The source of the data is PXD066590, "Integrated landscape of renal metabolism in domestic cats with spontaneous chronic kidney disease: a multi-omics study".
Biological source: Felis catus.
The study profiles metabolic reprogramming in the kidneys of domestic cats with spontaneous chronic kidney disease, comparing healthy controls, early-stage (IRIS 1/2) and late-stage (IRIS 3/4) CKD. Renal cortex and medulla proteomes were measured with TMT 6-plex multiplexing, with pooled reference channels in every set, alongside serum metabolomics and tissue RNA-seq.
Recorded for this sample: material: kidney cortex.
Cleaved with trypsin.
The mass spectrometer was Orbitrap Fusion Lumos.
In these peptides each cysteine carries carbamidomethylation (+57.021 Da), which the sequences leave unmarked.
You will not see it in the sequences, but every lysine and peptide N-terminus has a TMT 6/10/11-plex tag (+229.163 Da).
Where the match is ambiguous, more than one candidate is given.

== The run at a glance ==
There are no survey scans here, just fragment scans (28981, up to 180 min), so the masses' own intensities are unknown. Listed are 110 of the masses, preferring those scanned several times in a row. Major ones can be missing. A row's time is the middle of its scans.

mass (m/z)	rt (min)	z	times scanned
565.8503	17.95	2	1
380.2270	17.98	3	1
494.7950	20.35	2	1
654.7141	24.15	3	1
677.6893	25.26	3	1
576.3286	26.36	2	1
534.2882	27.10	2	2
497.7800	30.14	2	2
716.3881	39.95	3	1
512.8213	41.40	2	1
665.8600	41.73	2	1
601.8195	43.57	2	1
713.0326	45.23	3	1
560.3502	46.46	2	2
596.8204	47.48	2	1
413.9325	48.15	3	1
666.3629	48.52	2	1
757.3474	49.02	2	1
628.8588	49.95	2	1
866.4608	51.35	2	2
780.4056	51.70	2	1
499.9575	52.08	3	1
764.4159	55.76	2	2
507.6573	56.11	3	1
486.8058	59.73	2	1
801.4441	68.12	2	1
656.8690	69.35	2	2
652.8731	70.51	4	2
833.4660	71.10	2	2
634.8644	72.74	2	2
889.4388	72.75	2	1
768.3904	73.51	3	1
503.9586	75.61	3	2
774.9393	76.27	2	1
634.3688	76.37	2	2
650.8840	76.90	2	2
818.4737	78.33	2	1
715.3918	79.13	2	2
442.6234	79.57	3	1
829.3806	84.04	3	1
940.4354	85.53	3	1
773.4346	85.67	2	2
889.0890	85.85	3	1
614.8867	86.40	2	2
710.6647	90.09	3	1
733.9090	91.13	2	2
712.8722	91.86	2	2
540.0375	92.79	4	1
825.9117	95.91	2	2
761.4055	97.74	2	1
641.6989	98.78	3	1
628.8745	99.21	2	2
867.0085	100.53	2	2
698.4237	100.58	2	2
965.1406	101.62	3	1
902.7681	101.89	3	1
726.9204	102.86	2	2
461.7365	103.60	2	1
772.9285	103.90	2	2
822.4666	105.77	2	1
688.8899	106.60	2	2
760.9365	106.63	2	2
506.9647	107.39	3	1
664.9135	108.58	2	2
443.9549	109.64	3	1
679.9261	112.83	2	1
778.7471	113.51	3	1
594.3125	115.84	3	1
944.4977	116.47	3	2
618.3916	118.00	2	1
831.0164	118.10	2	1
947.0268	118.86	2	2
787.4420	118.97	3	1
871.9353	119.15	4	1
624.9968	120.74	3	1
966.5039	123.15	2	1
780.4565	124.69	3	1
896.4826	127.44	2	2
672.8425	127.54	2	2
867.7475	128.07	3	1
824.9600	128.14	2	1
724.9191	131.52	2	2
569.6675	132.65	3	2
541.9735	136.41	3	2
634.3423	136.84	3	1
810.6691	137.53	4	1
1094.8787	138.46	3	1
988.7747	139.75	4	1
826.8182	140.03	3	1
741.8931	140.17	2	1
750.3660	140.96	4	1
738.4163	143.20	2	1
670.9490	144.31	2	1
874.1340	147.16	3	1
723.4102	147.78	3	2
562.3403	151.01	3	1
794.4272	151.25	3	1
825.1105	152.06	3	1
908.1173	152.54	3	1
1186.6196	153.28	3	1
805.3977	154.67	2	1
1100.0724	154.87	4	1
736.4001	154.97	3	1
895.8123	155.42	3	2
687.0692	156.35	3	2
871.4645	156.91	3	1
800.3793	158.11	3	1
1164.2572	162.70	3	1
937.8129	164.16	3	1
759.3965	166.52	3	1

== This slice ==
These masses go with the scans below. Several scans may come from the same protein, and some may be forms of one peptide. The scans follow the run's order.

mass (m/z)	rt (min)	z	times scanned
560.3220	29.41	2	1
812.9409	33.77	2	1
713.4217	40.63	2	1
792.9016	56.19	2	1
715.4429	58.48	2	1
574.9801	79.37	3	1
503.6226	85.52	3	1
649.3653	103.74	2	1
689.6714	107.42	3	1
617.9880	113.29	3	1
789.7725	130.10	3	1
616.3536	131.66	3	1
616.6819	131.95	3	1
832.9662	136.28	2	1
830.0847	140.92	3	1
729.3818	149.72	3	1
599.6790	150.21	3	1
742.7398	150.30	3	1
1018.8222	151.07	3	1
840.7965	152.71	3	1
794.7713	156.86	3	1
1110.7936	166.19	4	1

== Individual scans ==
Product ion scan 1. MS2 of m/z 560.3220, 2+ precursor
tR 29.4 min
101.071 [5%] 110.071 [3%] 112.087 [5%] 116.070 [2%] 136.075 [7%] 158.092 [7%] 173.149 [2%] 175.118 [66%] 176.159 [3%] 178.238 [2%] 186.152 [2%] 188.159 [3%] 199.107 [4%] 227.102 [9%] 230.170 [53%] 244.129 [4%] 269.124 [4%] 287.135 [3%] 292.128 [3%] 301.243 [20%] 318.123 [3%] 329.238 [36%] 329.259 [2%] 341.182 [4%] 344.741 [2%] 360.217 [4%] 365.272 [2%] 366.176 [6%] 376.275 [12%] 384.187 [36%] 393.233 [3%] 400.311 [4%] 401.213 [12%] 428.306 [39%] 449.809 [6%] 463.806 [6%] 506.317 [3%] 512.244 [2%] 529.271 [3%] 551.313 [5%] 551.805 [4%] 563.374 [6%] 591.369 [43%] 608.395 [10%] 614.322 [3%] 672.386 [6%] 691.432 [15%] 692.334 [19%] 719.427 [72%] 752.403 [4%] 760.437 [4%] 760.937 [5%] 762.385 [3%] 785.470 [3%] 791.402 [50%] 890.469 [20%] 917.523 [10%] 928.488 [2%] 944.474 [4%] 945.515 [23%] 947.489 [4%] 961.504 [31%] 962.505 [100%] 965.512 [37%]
Peak labels: [(175.118, "y1"), (401.213, "y3"), (529.271, "y4"), (692.334, "y5"), (791.402, "y6"), (329.238, "b1"), (428.306, "b2"), (591.369, "b3"), (719.427, "b4"), (945.515, "b6"), (158.092, "y1-NH3"), (287.135, "y2-NH3"), (384.187, "y3-NH3"), (512.244, "y4-NH3"), (928.488, "b6-NH3"), (301.243, "a1"), (400.311, "a2"), (563.374, "a3"), (691.432, "a4"), (917.523, "a6"), (551.313, "parent-H2O++"), (551.805, "parent-NH3++"), (199.107, "int. PE-CO"), (227.102, "int. PE"), (292.128, "int. YQ"), (101.071, "Imm-Q"), (112.087, "Imm-R-NH3"), (136.075, "Imm-Y"), (230.170, "tag ion")]
Top candidate: VVYQPER
Probability correct: 0.99
Protein: peptide-methionine (S)-S-oxide reductase (MSRA, A0ABI7ZFZ3)

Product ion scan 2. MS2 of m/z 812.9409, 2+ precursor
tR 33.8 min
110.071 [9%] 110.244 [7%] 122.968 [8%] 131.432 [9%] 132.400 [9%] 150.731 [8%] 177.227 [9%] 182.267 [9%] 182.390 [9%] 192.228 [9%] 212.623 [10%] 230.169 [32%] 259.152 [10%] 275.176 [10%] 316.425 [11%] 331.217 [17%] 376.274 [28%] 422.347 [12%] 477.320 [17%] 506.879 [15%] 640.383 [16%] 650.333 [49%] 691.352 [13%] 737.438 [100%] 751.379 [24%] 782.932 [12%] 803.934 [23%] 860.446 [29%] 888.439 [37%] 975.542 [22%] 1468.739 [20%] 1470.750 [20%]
Peak labels: [(376.274, "y1"), (477.320, "y2"), (640.383, "y3"), (737.438, "y4"), (975.542, "y6"), (331.217, "b1"), (650.333, "b4"), (751.379, "b5"), (888.439, "b6"), (860.446, "a6"), (803.934, "parent-H2O++"), (110.071, "Imm-H"), (230.169, "tag ion")]
Top candidate: TFGDTHPYTK
Probability correct: 0.99
Protein: Leukotriene A(4) hydrolase (LTA4H, A0ABI7XWI5)

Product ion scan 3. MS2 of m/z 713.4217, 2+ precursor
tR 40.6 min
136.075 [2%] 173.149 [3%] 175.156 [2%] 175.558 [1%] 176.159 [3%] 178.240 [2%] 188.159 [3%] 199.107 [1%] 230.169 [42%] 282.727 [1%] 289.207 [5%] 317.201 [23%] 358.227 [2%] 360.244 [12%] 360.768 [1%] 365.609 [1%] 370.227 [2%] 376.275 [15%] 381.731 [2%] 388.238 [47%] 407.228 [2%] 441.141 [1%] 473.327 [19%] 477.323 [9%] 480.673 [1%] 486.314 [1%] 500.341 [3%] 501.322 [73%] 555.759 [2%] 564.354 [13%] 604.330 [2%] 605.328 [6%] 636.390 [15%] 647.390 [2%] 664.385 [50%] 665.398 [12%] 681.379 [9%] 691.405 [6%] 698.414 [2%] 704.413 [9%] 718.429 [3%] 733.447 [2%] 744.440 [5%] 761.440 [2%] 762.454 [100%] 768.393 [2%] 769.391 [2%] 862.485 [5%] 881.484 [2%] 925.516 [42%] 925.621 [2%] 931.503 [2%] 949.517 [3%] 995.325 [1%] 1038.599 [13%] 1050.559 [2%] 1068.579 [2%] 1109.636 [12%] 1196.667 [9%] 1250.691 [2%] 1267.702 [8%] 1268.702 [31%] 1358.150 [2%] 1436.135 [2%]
Peak labels: [(376.275, "y1"), (477.323, "y2"), (564.354, "y3"), (665.398, "y4"), (762.454, "y5"), (381.731, "y5++"), (925.516, "y6"), (1038.599, "y7"), (1109.636, "y8"), (317.201, "b1"), (388.238, "b2"), (501.322, "b3"), (664.385, "b4"), (761.440, "b5"), (862.485, "b6"), (949.517, "b7"), (1050.559, "b8"), (647.390, "y4-H2O"), (744.440, "y5-H2O"), (370.227, "b2-H2O"), (931.503, "b7-H2O"), (289.207, "a1"), (360.244, "a2"), (473.327, "a3"), (636.390, "a4"), (733.447, "a5"), (704.413, "parent-H2O++"), (199.107, "int. PT"), (136.075, "Imm-Y"), (230.169, "tag ion")]
Top candidate: SAIYPTSTK
Probability correct: 0.99
Protein: peptide-methionine (S)-S-oxide reductase (MSRA, A0ABI7ZFZ3)

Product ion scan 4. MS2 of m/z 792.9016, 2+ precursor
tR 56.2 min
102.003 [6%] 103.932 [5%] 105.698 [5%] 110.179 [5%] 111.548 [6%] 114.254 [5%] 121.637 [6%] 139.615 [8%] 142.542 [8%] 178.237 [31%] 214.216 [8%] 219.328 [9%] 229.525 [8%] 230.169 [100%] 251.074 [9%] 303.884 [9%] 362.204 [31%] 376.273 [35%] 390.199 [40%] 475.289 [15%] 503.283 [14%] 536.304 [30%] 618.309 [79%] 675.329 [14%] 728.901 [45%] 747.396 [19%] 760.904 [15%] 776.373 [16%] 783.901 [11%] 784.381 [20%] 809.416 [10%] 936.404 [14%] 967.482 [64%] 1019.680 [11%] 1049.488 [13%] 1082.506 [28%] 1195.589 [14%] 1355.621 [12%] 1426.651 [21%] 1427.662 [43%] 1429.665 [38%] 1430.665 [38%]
Peak labels: [(376.273, "y1"), (536.304, "y2"), (809.416, "y4"), (967.482, "y6"), (1082.506, "y7"), (1195.589, "y8"), (390.199, "b1"), (503.283, "b2"), (618.309, "b3"), (675.329, "b4"), (776.373, "b5"), (936.404, "b6"), (1049.488, "b7"), (362.204, "a1"), (475.289, "a2"), (784.381, "parent-NH3++"), (230.169, "tag ion")]
Top candidate: CIDGTCICK
Probability correct: 0.99
Protein: Acrosin (CFI, A0ABI7ZBP8)

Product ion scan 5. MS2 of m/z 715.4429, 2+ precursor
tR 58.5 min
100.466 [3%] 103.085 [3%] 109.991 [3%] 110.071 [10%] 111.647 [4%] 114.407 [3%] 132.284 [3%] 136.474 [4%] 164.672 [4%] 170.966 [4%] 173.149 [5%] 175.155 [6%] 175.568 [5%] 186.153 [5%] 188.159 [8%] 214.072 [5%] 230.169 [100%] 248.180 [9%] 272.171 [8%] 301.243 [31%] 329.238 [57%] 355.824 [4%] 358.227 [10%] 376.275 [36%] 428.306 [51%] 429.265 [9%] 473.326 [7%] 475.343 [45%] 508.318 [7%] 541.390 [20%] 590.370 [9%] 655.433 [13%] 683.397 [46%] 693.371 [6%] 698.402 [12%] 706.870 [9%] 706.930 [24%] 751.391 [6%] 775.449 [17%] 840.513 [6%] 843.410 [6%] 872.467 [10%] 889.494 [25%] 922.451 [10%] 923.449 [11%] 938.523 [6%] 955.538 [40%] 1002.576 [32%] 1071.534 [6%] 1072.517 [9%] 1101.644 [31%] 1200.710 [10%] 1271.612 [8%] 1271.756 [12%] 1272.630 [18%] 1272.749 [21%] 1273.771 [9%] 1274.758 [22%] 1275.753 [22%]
Peak labels: [(376.275, "y1"), (475.343, "y2"), (590.370, "y3"), (775.449, "y5"), (889.494, "y6"), (1002.576, "y7"), (1101.644, "y8"), (329.238, "b1"), (428.306, "b2"), (541.390, "b3"), (655.433, "b4"), (840.513, "b6"), (955.538, "b7"), (872.467, "y6-NH3"), (301.243, "a1"), (706.930, "parent-NH3++"), (230.169, "tag ion")]
Top candidate: VVINGQDVK
Probability correct: 0.99
Protein: Leukotriene A(4) hydrolase (LTA4H, A0ABI7XWI5)

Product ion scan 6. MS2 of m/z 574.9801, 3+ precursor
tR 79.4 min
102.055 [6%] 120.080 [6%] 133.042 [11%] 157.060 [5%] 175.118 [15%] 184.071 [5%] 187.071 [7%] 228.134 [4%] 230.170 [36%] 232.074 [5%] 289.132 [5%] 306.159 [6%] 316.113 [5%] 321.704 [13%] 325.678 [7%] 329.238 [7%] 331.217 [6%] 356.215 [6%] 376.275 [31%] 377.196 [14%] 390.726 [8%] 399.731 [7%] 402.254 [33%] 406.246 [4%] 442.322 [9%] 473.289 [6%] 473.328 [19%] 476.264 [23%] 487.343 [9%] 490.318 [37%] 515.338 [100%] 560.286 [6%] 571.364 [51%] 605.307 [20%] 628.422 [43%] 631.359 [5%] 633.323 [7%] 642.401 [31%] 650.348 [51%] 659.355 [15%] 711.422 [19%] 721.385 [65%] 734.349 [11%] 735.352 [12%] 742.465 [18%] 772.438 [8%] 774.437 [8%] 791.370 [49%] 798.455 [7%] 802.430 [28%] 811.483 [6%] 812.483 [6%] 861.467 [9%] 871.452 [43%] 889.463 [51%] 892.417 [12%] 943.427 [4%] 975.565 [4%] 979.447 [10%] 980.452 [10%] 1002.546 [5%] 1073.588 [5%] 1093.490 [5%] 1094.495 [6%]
Peak labels: [(376.275, "y1"), (490.318, "y2"), (650.348, "y3"), (325.678, "y3++"), (721.385, "y4"), (329.238, "b1"), (442.322, "b2"), (571.364, "b3"), (642.401, "b4"), (802.430, "b5"), (889.463, "b6"), (1002.546, "b7"), (1073.588, "b8"), (473.289, "y2-NH3"), (633.323, "y3-NH3"), (871.452, "b6-H2O"), (774.437, "a5"), (861.467, "a6"), (232.074, "int. AC"), (102.055, "Imm-E"), (133.042, "Imm-C(cam)"), (230.170, "tag ion")]
Top candidate: VLEACSIACNK
Probability correct: 0.99
Protein: Serine hydroxymethyltransferase (SHMT1, A0ABI7XTY9)

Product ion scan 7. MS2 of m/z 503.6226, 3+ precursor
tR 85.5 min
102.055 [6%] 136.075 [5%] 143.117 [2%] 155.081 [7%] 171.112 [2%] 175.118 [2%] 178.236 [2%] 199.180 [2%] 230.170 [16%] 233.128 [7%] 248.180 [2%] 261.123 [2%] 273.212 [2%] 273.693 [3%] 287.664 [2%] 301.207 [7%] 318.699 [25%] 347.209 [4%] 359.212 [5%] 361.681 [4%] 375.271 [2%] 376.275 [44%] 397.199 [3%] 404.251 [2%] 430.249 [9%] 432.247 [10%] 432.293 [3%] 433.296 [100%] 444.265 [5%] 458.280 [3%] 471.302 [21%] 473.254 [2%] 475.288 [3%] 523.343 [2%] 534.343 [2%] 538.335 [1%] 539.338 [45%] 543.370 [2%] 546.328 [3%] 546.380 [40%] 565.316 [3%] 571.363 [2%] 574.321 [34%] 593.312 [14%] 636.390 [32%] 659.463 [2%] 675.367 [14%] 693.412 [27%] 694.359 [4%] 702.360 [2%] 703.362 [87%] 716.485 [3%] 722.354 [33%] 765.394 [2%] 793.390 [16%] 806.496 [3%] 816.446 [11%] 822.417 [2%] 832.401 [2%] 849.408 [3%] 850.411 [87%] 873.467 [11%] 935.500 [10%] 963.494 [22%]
Peak labels: [(376.275, "y1"), (539.338, "y2"), (636.390, "y3"), (318.699, "y3++"), (693.412, "y4"), (347.209, "y4++"), (806.496, "y5"), (301.207, "b1"), (432.247, "b2"), (574.321, "b4"), (703.362, "b5"), (816.446, "b6"), (873.467, "b7"), (273.212, "a1"), (404.251, "a2"), (475.288, "a3"), (546.328, "a4"), (675.367, "a5"), (143.117, "int. LG-CO"), (155.081, "int. GP"), (171.112, "int. LG"), (233.128, "int. PY-CO"), (261.123, "int. PY"), (102.055, "Imm-E"), (136.075, "Imm-Y"), (230.170, "tag ion")]
Top candidate: AMAAELGPYK
Probability correct: 0.99
Protein: Carbonyl reductase [NADPH] 2-like (A0ABI7Y459)
Likely also present: EAYEAGLIGK, 3+, precursor 503.63. Ions: b2 430.249, y2 433.296, y3 546.380, b3 593.312, y4 659.463, y5 716.485, b4 722.354, b5 793.390, b6 850.411, b7 963.494

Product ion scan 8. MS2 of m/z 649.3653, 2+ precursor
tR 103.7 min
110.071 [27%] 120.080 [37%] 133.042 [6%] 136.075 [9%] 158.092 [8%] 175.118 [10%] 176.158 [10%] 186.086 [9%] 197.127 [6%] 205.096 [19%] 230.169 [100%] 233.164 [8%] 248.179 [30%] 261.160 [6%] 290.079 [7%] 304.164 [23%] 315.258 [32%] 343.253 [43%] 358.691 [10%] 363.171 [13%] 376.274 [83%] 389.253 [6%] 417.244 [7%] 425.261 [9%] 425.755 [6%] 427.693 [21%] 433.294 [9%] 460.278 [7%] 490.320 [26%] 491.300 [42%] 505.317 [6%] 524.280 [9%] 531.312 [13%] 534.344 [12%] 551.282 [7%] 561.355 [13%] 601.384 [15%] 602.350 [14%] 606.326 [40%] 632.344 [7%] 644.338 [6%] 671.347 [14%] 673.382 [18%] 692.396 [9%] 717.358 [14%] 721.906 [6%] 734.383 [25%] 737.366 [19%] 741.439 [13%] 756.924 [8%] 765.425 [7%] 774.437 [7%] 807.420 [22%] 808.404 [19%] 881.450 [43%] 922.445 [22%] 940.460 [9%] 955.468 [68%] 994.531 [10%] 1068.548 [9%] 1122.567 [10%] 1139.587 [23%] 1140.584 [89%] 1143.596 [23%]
Peak labels: [(376.274, "y1"), (491.300, "y2"), (606.326, "y3"), (737.366, "y4"), (808.404, "y5"), (955.468, "y6"), (343.253, "b1"), (490.320, "b2"), (561.355, "b3"), (692.396, "b4"), (807.420, "b5"), (922.445, "b6"), (315.258, "a1"), (120.080, "Imm-F"), (230.169, "tag ion")]
Top candidate: IFAMDDK
Probability correct: 0.99
Protein: Succinate--CoA ligase [GDP-forming] subunit beta, mitochondrial (SUCLG2, A0ABI7W7C0)

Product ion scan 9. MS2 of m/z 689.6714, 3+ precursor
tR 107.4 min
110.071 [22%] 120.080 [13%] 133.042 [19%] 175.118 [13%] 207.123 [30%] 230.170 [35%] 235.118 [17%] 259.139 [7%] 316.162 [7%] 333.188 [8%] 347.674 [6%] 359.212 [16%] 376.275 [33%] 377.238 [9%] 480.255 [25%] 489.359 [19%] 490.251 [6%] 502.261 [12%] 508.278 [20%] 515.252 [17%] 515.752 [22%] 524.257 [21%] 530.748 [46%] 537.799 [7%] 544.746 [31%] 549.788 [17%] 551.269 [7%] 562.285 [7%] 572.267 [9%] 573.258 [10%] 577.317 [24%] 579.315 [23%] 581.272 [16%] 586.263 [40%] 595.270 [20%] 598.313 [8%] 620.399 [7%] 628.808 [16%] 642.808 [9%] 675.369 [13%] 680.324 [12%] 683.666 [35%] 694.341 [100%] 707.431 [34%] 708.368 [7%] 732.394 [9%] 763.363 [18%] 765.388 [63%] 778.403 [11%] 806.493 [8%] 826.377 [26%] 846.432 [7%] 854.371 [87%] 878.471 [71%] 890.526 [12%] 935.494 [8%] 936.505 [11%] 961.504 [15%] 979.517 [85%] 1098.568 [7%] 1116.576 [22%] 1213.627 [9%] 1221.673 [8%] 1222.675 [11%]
Peak labels: [(175.118, "y1"), (333.188, "y3"), (480.255, "y4"), (708.368, "y6"), (765.388, "y7"), (878.471, "y8"), (979.517, "y9"), (1116.576, "y10"), (1213.627, "y11"), (377.238, "b1"), (508.278, "b2"), (579.315, "b3"), (694.341, "b4"), (854.371, "b5"), (544.746, "b7++"), (595.270, "b8++"), (680.324, "b10++"), (259.139, "y2-NH3"), (316.162, "y3-NH3"), (961.504, "y9-H2O"), (1098.568, "y10-H2O"), (549.788, "y10-H2O++"), (598.313, "y11-H2O++"), (586.263, "b8-H2O++"), (642.808, "b9-H2O++"), (826.377, "a5"), (683.666, "parent-H2O+++"), (207.123, "int. PH-CO"), (235.118, "int. PH"), (110.071, "Imm-H"), (120.080, "Imm-F"), (133.042, "Imm-C(cam)"), (230.170, "tag ion")]
Top candidate: FMADCPHTIGVEFGTR
Probability correct: 0.99
Protein: Ras-related protein Rab-14 (A0ABI7X389)

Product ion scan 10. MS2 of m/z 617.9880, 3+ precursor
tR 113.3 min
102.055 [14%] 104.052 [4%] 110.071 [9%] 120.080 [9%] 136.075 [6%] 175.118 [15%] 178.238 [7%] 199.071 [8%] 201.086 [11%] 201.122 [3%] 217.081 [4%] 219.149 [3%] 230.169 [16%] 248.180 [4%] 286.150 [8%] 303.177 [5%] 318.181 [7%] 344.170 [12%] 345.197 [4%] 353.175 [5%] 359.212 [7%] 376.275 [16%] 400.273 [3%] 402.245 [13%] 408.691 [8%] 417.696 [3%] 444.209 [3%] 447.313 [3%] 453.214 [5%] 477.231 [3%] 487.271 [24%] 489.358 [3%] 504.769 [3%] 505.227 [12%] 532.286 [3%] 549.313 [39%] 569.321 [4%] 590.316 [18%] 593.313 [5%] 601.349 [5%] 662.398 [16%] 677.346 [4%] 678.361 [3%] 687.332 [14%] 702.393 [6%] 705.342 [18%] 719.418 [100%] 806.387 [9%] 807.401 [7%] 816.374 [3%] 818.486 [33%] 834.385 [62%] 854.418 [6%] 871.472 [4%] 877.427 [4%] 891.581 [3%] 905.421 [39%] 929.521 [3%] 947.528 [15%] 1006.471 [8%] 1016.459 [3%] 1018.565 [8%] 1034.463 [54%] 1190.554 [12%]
Peak labels: [(175.118, "y1"), (303.177, "y2"), (402.245, "y3"), (549.313, "y4"), (662.398, "y5"), (719.418, "y6"), (818.486, "y7"), (947.528, "y8"), (1018.565, "y9"), (359.212, "b1"), (487.271, "b2"), (705.342, "b4"), (834.385, "b5"), (905.421, "b6"), (1034.463, "b7"), (1190.554, "b9"), (286.150, "y2-NH3"), (532.286, "y4-NH3"), (702.393, "y6-NH3"), (929.521, "y8-H2O"), (687.332, "b4-H2O"), (816.374, "b5-H2O"), (1016.459, "b7-H2O"), (590.316, "a3"), (677.346, "a4"), (806.387, "a5"), (877.427, "a6"), (1006.471, "a7"), (199.071, "int. SE-H2O"), (201.086, "int. EA"), (217.081, "int. SE"), (318.181, "int. GIF"), (102.055, "Imm-E"), (104.052, "Imm-M"), (120.080, "Imm-F"), (230.169, "tag ion")]
Top candidate: EQMSEAEVGIFVQR
Probability correct: 0.99
Protein: Enoyl-CoA hydratase domain containing 2 (ECHDC2, A0ABI7ZC36)

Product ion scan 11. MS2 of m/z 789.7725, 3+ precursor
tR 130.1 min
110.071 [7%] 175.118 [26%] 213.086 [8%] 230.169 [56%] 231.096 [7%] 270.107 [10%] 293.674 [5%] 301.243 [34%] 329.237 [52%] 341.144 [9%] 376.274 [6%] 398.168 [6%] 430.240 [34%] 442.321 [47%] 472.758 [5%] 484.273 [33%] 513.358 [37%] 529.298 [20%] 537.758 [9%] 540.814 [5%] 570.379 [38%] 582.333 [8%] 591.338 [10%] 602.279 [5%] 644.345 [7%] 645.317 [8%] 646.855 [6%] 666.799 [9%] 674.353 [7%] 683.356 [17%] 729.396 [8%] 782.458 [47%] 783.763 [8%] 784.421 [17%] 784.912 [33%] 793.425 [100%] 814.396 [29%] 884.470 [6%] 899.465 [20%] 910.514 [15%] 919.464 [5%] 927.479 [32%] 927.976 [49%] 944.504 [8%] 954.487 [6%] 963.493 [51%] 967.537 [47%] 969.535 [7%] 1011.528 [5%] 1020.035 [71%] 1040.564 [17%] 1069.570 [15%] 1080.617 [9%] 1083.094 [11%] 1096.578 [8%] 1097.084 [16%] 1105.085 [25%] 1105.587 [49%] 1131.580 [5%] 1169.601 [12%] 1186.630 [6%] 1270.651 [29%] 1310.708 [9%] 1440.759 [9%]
Peak labels: [(175.118, "y1"), (430.240, "y4"), (293.674, "y5++"), (944.504, "y8"), (472.758, "y8++"), (529.298, "y9++"), (1186.630, "y10"), (644.345, "y11++"), (729.396, "y13++"), (793.425, "y14++"), (899.465, "y16++"), (927.976, "y17++"), (963.493, "y18++"), (1020.035, "y19++"), (329.237, "b1"), (442.321, "b2"), (513.358, "b3"), (570.379, "b4"), (782.458, "b6"), (910.514, "b7"), (967.537, "b8"), (1080.617, "b9"), (1310.708, "b11"), (969.535, "b16++"), (683.356, "y6-NH3"), (814.396, "y7-NH3"), (927.479, "y8-NH3"), (1040.564, "y9-NH3"), (1169.601, "y10-NH3"), (1270.651, "y11-NH3"), (1440.759, "y13-NH3"), (784.421, "y14-H2O++"), (784.912, "y14-NH3++"), (919.464, "y17-NH3++"), (954.487, "y18-H2O++"), (1011.528, "y19-NH3++"), (301.243, "a1"), (783.763, "parent-H2O+++"), (213.086, "int. PD"), (231.096, "int. TE"), (270.107, "int. GPD"), (341.144, "int. PDQ"), (398.168, "int. GPDQ"), (230.169, "tag ion")]
Top candidate: VLAGPDQGITEILMNRPSAR
Probability correct: 0.99
Protein: Enoyl-CoA hydratase domain containing 2 (ECHDC2, A0ABI7ZC36)

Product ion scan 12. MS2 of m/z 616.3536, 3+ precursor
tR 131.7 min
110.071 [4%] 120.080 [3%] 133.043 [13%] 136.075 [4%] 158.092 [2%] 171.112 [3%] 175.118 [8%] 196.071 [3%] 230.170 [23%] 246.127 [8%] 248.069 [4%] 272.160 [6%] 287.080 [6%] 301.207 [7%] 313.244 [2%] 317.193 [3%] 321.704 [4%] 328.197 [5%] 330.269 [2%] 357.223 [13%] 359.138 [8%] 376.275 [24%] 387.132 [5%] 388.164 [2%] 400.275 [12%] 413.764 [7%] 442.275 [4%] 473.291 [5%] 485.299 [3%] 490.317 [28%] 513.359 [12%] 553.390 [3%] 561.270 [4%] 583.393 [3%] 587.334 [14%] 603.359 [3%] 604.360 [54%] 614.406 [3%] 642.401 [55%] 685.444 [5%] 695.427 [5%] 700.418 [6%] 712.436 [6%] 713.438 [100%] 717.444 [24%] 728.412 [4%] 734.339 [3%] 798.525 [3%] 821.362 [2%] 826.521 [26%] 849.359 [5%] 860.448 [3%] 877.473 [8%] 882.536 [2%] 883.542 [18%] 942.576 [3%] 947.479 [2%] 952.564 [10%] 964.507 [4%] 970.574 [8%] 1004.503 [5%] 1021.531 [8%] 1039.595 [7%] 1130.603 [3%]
Peak labels: [(376.275, "y1"), (490.317, "y2"), (604.360, "y3"), (717.444, "y4"), (877.473, "y5"), (964.507, "y6"), (1021.531, "y7"), (301.207, "b1"), (400.275, "b2"), (513.359, "b3"), (642.401, "b4"), (713.438, "b5"), (826.521, "b6"), (883.542, "b7"), (970.574, "b8"), (1130.603, "b9"), (473.291, "y2-NH3"), (587.334, "y3-NH3"), (700.418, "y4-NH3"), (860.448, "y5-NH3"), (947.479, "y6-NH3"), (1004.503, "y7-NH3"), (695.427, "b5-H2O"), (952.564, "b8-H2O"), (614.406, "a4"), (685.444, "a5"), (798.525, "a6"), (942.576, "a8"), (171.112, "int. LG"), (248.069, "int. SC"), (388.164, "int. CLN"), (133.043, "Imm-C(cam)"), (230.170, "tag ion")]
Top candidate: AVLEALGSCLNNK
Probability correct: 0.99
Protein: Serine hydroxymethyltransferase (SHMT1, A0ABI7XTY9)

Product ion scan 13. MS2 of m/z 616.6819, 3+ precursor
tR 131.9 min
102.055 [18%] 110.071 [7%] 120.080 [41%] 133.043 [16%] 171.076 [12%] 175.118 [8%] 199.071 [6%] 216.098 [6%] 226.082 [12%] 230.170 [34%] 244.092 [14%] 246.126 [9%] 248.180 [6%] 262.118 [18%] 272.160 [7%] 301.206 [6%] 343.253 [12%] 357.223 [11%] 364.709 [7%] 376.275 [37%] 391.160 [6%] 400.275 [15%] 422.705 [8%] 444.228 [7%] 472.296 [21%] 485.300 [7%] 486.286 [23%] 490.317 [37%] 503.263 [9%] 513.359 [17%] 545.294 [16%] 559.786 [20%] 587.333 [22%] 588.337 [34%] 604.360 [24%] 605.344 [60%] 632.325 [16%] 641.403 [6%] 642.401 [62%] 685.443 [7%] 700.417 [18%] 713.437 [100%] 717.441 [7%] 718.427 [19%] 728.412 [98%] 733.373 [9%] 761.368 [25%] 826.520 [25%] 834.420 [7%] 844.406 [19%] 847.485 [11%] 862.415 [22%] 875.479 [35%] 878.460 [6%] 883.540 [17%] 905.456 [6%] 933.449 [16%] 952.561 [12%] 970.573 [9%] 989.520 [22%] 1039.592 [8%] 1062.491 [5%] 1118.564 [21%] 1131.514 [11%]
Relative to scan 12, this peptide measures about 0.98 Da heavier. Recurring here: that scan's b3, b4, b5, b6, b7, b8, y1 and y2. Moved by the same mass: that scan's y3 to 605.344, y4 to 718.427, y5 to 878.460.
Peak labels: [(376.275, "y1"), (490.317, "y2"), (605.344, "y3"), (718.427, "y4"), (878.460, "y5"), (301.206, "b1"), (400.275, "b2"), (513.359, "b3"), (642.401, "b4"), (713.437, "b5"), (826.520, "b6"), (883.540, "b7"), (970.573, "b8"), (587.333, "y3-H2O"), (700.417, "y4-H2O"), (1118.564, "y8-NH3"), (559.786, "y8-NH3++"), (952.561, "b8-H2O"), (685.443, "a5"), (102.055, "Imm-E"), (133.043, "Imm-C(cam)"), (230.170, "tag ion")]
Top candidate: AVLEALGSCLN[Deamidated]NK
Probability correct: 0.95
Protein: Serine hydroxymethyltransferase (SHMT1, A0ABI7XTY9)

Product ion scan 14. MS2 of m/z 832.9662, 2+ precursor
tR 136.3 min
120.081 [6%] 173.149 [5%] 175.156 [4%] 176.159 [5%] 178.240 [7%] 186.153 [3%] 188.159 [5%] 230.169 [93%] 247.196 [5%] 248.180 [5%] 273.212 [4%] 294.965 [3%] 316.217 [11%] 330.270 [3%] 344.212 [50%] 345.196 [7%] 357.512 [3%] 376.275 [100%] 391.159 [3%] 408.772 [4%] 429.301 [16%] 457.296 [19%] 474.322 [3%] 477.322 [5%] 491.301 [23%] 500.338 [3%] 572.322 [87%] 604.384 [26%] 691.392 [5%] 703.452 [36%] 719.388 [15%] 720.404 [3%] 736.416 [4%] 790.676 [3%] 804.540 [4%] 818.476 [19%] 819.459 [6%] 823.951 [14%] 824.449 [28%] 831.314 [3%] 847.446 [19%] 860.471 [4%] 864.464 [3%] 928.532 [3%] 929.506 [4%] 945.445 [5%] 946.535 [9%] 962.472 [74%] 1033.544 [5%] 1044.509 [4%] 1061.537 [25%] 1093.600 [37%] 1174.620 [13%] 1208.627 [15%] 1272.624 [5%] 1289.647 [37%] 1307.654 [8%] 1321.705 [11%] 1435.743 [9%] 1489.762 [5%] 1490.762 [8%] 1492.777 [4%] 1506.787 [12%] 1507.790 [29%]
Peak labels: [(376.275, "y1"), (491.301, "y2"), (604.384, "y3"), (703.452, "y4"), (818.476, "y5"), (946.535, "y6"), (1093.600, "y7"), (1208.627, "y8"), (1321.705, "y9"), (344.212, "b1"), (457.296, "b2"), (572.322, "b3"), (719.388, "b4"), (847.446, "b5"), (962.472, "b6"), (1061.537, "b7"), (1174.620, "b8"), (1289.647, "b9"), (928.532, "y6-H2O"), (929.506, "y6-NH3"), (945.445, "b6-NH3"), (1044.509, "b7-NH3"), (1272.624, "b9-NH3"), (316.217, "a1"), (429.301, "a2"), (691.392, "a4"), (1033.544, "a7"), (823.951, "parent-H2O++"), (824.449, "parent-NH3++"), (391.159, "int. DFQ"), (120.081, "Imm-F"), (230.169, "tag ion")]
Top candidate: NLDFQDVLDK
Probability correct: 0.99
Protein: RNA-splicing ligase RtcB homolog (RTCB, A0ABI7ZBM5)

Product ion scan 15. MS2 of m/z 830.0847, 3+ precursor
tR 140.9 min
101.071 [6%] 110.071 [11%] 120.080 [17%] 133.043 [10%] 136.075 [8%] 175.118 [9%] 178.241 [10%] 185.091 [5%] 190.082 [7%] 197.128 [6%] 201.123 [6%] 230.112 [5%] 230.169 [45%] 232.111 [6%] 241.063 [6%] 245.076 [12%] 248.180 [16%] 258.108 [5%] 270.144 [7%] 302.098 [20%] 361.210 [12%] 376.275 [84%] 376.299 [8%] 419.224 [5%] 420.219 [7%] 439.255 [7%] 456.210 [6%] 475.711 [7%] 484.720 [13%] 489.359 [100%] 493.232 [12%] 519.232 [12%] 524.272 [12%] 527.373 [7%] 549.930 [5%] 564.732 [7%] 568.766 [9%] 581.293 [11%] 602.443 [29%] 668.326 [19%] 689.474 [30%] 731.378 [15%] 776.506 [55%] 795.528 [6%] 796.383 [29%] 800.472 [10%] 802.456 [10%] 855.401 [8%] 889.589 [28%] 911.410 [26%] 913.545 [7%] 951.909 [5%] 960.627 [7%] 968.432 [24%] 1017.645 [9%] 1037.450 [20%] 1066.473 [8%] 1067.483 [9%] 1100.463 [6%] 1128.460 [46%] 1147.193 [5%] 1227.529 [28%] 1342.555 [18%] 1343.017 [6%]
Peak labels: [(376.275, "y1"), (489.359, "y2"), (602.443, "y3"), (689.474, "y4"), (776.506, "y5"), (889.589, "y6"), (960.627, "y7"), (1017.645, "y8"), (361.210, "b1"), (524.272, "b2"), (581.293, "b3"), (668.326, "b4"), (796.383, "b5"), (911.410, "b6"), (968.432, "b7"), (1128.460, "b8"), (1227.529, "b9"), (1342.555, "b10"), (1100.463, "a8"), (201.123, "int. LS"), (245.076, "int. DE"), (258.108, "int. EGA"), (302.098, "int. DEG"), (101.071, "Imm-Q"), (133.043, "Imm-C(cam)"), (136.075, "Imm-Y"), (230.169, "tag ion")]
Top candidate: MYGSQDGCVDEGALSSILK
Probability correct: 0.99
Protein: Lysophosphatidylcholine acyltransferase 1 (LPCAT1, A0ABI7VPJ7)

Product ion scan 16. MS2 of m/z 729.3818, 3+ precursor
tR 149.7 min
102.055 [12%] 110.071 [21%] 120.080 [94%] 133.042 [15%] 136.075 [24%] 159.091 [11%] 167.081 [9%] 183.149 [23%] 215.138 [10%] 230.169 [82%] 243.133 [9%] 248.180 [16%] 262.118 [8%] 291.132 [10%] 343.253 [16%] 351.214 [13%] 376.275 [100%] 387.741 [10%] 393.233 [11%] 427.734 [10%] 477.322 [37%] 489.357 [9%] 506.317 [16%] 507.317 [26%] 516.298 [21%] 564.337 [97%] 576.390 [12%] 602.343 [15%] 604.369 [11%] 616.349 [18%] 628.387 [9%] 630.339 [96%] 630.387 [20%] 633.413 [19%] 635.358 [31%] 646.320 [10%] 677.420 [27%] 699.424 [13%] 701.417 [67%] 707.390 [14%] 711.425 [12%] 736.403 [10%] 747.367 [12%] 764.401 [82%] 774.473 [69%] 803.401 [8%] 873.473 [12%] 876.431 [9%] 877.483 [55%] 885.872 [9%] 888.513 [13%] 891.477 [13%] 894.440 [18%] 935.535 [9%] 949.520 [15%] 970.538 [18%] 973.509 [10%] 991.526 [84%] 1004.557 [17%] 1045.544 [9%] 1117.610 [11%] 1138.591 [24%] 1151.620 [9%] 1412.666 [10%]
Peak labels: [(376.275, "y1"), (507.317, "y2"), (564.337, "y3"), (677.420, "y4"), (774.473, "y5"), (387.741, "y5++"), (888.513, "y6"), (393.233, "b1"), (506.317, "b2"), (635.358, "b3"), (764.401, "b4"), (877.483, "b5"), (991.526, "b6"), (1138.591, "b7"), (1412.666, "b9"), (973.509, "b6-H2O"), (736.403, "a4"), (215.138, "int. LE-CO"), (243.133, "int. LE"), (262.118, "int. NF"), (102.055, "Imm-E"), (120.080, "Imm-F"), (133.042, "Imm-C(cam)"), (136.075, "Imm-Y"), (230.169, "tag ion")]
Top candidate: YLEELNFCNPLGMK
Probability correct: 0.99
Protein: Ubiquitin carboxyl-terminal hydrolase (USP11, A0ABI7W8L7)

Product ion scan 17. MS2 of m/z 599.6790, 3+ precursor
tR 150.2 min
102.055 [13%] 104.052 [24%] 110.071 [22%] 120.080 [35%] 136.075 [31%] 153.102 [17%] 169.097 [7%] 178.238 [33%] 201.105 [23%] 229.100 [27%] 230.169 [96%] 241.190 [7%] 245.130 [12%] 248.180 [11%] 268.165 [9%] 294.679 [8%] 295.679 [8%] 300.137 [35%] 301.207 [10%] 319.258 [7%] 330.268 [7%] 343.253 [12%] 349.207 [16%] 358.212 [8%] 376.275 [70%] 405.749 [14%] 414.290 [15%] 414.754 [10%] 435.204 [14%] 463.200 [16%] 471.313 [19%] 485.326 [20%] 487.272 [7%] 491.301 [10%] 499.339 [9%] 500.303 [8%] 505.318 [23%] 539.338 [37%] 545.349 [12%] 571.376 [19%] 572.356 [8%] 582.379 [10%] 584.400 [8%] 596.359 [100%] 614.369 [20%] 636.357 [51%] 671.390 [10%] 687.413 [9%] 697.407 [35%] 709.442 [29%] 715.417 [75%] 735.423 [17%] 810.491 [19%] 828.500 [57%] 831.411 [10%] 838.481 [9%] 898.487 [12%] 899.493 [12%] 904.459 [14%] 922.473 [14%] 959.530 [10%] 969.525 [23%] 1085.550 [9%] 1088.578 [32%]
Peak labels: [(376.275, "y1"), (539.338, "y2"), (596.359, "y3"), (709.442, "y4"), (838.481, "y5"), (969.525, "y6"), (301.207, "b1"), (414.290, "b2"), (485.326, "b3"), (614.369, "b4"), (715.417, "b5"), (828.500, "b6"), (1088.578, "b8"), (697.407, "b5-H2O"), (810.491, "b6-H2O"), (245.130, "int. LM"), (102.055, "Imm-E"), (104.052, "Imm-M"), (136.075, "Imm-Y"), (230.169, "tag ion")]
Top candidate: ALAETLMELGYK
Probability correct: 0.99
Protein: Serine hydroxymethyltransferase (SHMT1, A0ABI7XTY9)

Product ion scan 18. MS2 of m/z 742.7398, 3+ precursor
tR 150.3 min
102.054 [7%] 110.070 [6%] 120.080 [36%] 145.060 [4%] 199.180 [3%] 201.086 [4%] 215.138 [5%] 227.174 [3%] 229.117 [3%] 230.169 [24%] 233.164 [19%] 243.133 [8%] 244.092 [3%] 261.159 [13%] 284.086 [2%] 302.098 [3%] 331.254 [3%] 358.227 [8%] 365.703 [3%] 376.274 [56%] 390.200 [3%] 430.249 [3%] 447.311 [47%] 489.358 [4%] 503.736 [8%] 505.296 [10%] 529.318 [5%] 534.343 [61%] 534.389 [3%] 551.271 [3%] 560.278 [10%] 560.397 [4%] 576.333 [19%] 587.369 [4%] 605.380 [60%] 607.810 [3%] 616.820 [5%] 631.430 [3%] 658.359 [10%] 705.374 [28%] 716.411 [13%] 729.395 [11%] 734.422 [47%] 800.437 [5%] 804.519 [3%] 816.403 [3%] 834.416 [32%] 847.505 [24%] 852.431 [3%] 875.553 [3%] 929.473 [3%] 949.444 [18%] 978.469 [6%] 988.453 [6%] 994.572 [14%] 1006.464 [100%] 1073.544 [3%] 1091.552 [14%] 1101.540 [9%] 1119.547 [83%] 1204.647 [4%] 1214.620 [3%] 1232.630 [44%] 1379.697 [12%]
Peak labels: [(376.274, "y1"), (447.311, "y2"), (534.343, "y3"), (605.380, "y4"), (734.422, "y5"), (847.505, "y6"), (994.572, "y7"), (358.227, "b1"), (505.296, "b2"), (576.333, "b3"), (705.374, "b4"), (834.416, "b5"), (949.444, "b6"), (1006.464, "b7"), (1119.547, "b8"), (1232.630, "b9"), (1379.697, "b10"), (587.369, "y4-H2O"), (716.411, "y5-H2O"), (816.403, "b5-H2O"), (988.453, "b7-H2O"), (1101.540, "b8-H2O"), (1214.620, "b9-H2O"), (978.469, "a7"), (1091.552, "a8"), (199.180, "int. LL-CO"), (201.086, "int. AE"), (215.138, "int. LE-CO"), (227.174, "int. LL"), (233.164, "int. LF-CO"), (243.133, "int. LE"), (261.159, "int. LF"), (284.086, "int. EN[Deamidated]G-H2O"), (302.098, "int. EN[Deamidated]G"), (390.200, "int. FLE"), (102.054, "Imm-E"), (120.080, "Imm-F"), (230.169, "tag ion")]
Top candidate: QFAEEN[Deamidated]GLLFLEASAK
Probability correct: 0.99
Protein: Ras-related protein Rab-14 (A0ABI7X389)

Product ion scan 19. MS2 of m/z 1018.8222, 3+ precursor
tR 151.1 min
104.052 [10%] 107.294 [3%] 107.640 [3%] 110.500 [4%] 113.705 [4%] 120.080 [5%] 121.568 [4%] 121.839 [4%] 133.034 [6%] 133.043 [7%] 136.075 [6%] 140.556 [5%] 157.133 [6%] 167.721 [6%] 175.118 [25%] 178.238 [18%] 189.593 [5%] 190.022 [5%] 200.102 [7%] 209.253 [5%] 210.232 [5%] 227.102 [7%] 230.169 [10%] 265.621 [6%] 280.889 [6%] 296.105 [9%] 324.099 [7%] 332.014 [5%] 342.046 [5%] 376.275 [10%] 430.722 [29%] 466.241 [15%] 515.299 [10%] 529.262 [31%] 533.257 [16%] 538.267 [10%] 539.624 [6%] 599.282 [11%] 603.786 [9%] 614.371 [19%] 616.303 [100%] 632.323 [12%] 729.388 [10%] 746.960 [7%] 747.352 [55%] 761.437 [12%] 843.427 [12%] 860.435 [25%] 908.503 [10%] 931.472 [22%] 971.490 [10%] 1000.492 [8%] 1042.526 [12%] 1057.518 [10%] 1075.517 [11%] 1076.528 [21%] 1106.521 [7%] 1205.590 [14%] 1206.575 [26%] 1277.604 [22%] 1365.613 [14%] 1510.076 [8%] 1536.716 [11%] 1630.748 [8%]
Peak labels: [(175.118, "y1"), (616.303, "y5"), (729.388, "y6"), (843.427, "y7"), (971.490, "y8"), (1042.526, "y9"), (1205.590, "y10"), (1365.613, "y11"), (533.257, "b3"), (632.323, "b4"), (747.352, "b5"), (860.435, "b6"), (931.472, "b7"), (1075.517, "b9"), (1206.575, "b10"), (1277.604, "b11"), (599.282, "y5-NH3"), (1000.492, "b8-H2O"), (1057.518, "b9-H2O"), (200.102, "int. AQ"), (296.105, "int. CY-CO"), (324.099, "int. CY"), (104.052, "Imm-M"), (133.043, "Imm-C(cam)"), (136.075, "Imm-Y"), (230.169, "tag ion")]
Top candidate: GMDVDIASGMAIEGICYAQNIPTQDR
Probability correct: 0.99
Protein: Enoyl-CoA hydratase domain containing 2 (ECHDC2, A0ABI7ZC36)

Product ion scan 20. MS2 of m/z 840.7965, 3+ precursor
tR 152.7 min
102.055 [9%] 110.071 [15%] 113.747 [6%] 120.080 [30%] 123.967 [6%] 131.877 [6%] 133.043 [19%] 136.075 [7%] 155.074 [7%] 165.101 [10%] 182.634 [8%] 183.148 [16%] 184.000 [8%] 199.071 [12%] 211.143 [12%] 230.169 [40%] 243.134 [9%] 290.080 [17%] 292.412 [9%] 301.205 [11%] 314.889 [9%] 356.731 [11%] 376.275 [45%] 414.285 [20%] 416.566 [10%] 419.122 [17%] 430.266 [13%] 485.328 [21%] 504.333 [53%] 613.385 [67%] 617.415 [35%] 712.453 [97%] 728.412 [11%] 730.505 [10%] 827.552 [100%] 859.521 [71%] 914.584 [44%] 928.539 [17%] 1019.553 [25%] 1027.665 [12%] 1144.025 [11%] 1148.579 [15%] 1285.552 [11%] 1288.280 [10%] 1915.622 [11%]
Peak labels: [(376.275, "y1"), (504.333, "y2"), (617.415, "y3"), (730.505, "y4"), (827.552, "y5"), (914.584, "y6"), (1027.665, "y7"), (301.205, "b1"), (414.285, "b2"), (485.328, "b3"), (613.385, "b4"), (712.453, "b5"), (859.521, "b6"), (1019.553, "b7"), (1148.579, "b8"), (183.148, "int. PL-CO"), (211.143, "int. PL"), (243.134, "int. EL"), (290.080, "int. CE"), (419.122, "int. CEE"), (102.055, "Imm-E"), (120.080, "Imm-F"), (133.043, "Imm-C(cam)"), (230.169, "tag ion")]
Top candidate: ALAQVFCEESELSPLLQK
Probability correct: 0.99
Protein: Sec1 family domain containing 2 (SCFD2, A0ABI7VZZ9)

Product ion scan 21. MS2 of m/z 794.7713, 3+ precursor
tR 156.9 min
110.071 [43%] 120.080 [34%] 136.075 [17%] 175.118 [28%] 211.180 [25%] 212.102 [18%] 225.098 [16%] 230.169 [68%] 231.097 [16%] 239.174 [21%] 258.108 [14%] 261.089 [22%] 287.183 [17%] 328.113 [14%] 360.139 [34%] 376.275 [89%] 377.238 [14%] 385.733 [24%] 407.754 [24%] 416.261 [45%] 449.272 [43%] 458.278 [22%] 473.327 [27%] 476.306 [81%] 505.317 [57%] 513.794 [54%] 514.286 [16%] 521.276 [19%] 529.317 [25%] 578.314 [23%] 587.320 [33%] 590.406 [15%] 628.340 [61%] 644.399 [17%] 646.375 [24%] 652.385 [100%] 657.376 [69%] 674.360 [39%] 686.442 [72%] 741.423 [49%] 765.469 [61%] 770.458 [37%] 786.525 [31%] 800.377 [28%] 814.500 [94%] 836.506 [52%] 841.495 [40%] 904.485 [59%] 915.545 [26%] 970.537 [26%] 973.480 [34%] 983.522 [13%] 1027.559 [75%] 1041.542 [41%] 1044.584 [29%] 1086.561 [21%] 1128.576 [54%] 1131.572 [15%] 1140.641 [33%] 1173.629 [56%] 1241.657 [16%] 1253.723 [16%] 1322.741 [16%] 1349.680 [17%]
Peak labels: [(376.275, "y1"), (505.317, "y2"), (652.385, "y3"), (765.469, "y4"), (836.506, "y5"), (377.238, "b1"), (476.306, "b2"), (686.442, "b4"), (814.500, "b5"), (915.545, "b6"), (1044.584, "b7"), (1173.629, "b8"), (1027.559, "b7-NH3"), (360.139, "int. TEE"), (120.080, "Imm-F"), (230.169, "tag ion")]
Top candidate: FVPIQTEEMELAIFEK
Probability correct: 0.99
Protein: Band 4.1-like protein 5 (EPB41L5, A0ABI7WS61)

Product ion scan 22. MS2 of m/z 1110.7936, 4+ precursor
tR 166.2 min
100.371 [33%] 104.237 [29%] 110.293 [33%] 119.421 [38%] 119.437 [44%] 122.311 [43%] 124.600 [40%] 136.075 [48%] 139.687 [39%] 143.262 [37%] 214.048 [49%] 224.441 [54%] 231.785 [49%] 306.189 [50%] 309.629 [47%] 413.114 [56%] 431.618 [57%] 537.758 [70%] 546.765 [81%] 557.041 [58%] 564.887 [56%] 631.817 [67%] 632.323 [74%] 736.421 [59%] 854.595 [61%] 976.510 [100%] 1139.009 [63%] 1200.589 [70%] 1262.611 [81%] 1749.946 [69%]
Peak labels: [(976.510, "y8"), (1200.589, "y10"), (632.323, "b3"), (1262.611, "b9"), (136.075, "Imm-Y")]
Top candidate: LECPFDTAVQLAAYNLQAELGDYDLAEHSPELVSEFR
Probability correct: 0.60
Protein: Band 4.1-like protein 5 (EPB41L5, A0ABI7WS61), if the peptide is right

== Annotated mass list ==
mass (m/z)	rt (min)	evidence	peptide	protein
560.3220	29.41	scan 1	VVYQPER	MSRA
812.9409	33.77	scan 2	TFGDTHPYTK	LTA4H
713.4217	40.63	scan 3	SAIYPTSTK	MSRA
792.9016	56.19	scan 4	CIDGTCICK	CFI
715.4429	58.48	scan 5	VVINGQDVK	LTA4H
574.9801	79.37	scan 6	VLEACSIACNK	SHMT1
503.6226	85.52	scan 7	AMAAELGPYK	Carbonyl reductase [NADPH] 2-like (A0ABI7Y459)
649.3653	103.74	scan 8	IFAMDDK	SUCLG2
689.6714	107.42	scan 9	FMADCPHTIGVEFGTR	Ras-related protein Rab-14 (A0ABI7X389)
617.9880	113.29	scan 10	EQMSEAEVGIFVQR	ECHDC2
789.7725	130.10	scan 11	VLAGPDQGITEILMNRPSAR	ECHDC2
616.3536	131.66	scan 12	AVLEALGSCLNNK	SHMT1
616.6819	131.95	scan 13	AVLEALGSCLN[Deamidated]NK	SHMT1
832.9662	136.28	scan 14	NLDFQDVLDK	RTCB
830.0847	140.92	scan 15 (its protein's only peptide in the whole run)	MYGSQDGCVDEGALSSILK	LPCAT1 (rests on one peptide)
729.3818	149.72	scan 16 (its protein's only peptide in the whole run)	YLEELNFCNPLGMK	USP11 (rests on one peptide)
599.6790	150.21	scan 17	ALAETLMELGYK	SHMT1
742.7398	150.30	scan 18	QFAEEN[Deamidated]GLLFLEASAK	Ras-related protein Rab-14 (A0ABI7X389)
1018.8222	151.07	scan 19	GMDVDIASGMAIEGICYAQNIPTQDR	ECHDC2
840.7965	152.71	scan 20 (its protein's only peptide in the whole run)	ALAQVFCEESELSPLLQK	SCFD2 (rests on one peptide)
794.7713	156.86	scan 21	FVPIQTEEMELAIFEK	EPB41L5
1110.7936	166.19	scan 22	LECPFDTAVQLAAYNLQAELGDYDLAEHSPELVSEFR (uncertain)	EPB41L5, if the peptide is right

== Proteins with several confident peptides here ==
- Scans 1 and 3: 2 peptides of peptide-methionine (S)-S-oxide reductase (MSRA, A0ABI7ZFZ3). These scans cover residues 119-125 and 157-165 of its 246 residues.
- Scans 2 and 5: 2 peptides of Leukotriene A(4) hydrolase (LTA4H, A0ABI7XWI5). These scans cover residues 65-73 and 356-365 of its 619 residues.
- Scans 6, 12, 13 and 17: 3 peptides of Serine hydroxymethyltransferase (SHMT1, A0ABI7XTY9). These scans cover residues 60-72, 298-309 and 337-347 of its 445 residues.
- Scans 9 and 18: 2 peptides of Ras-related protein Rab-14 (A0ABI7X389). These scans cover residues 278-293 and 383-398 of its 457 residues.
- Scans 10, 11 and 19: 3 peptides of Enoyl-CoA hydratase domain containing 2 (ECHDC2, A0ABI7ZC36). These scans cover residues 38-57, 104-117 and 254-279 of its 297 residues.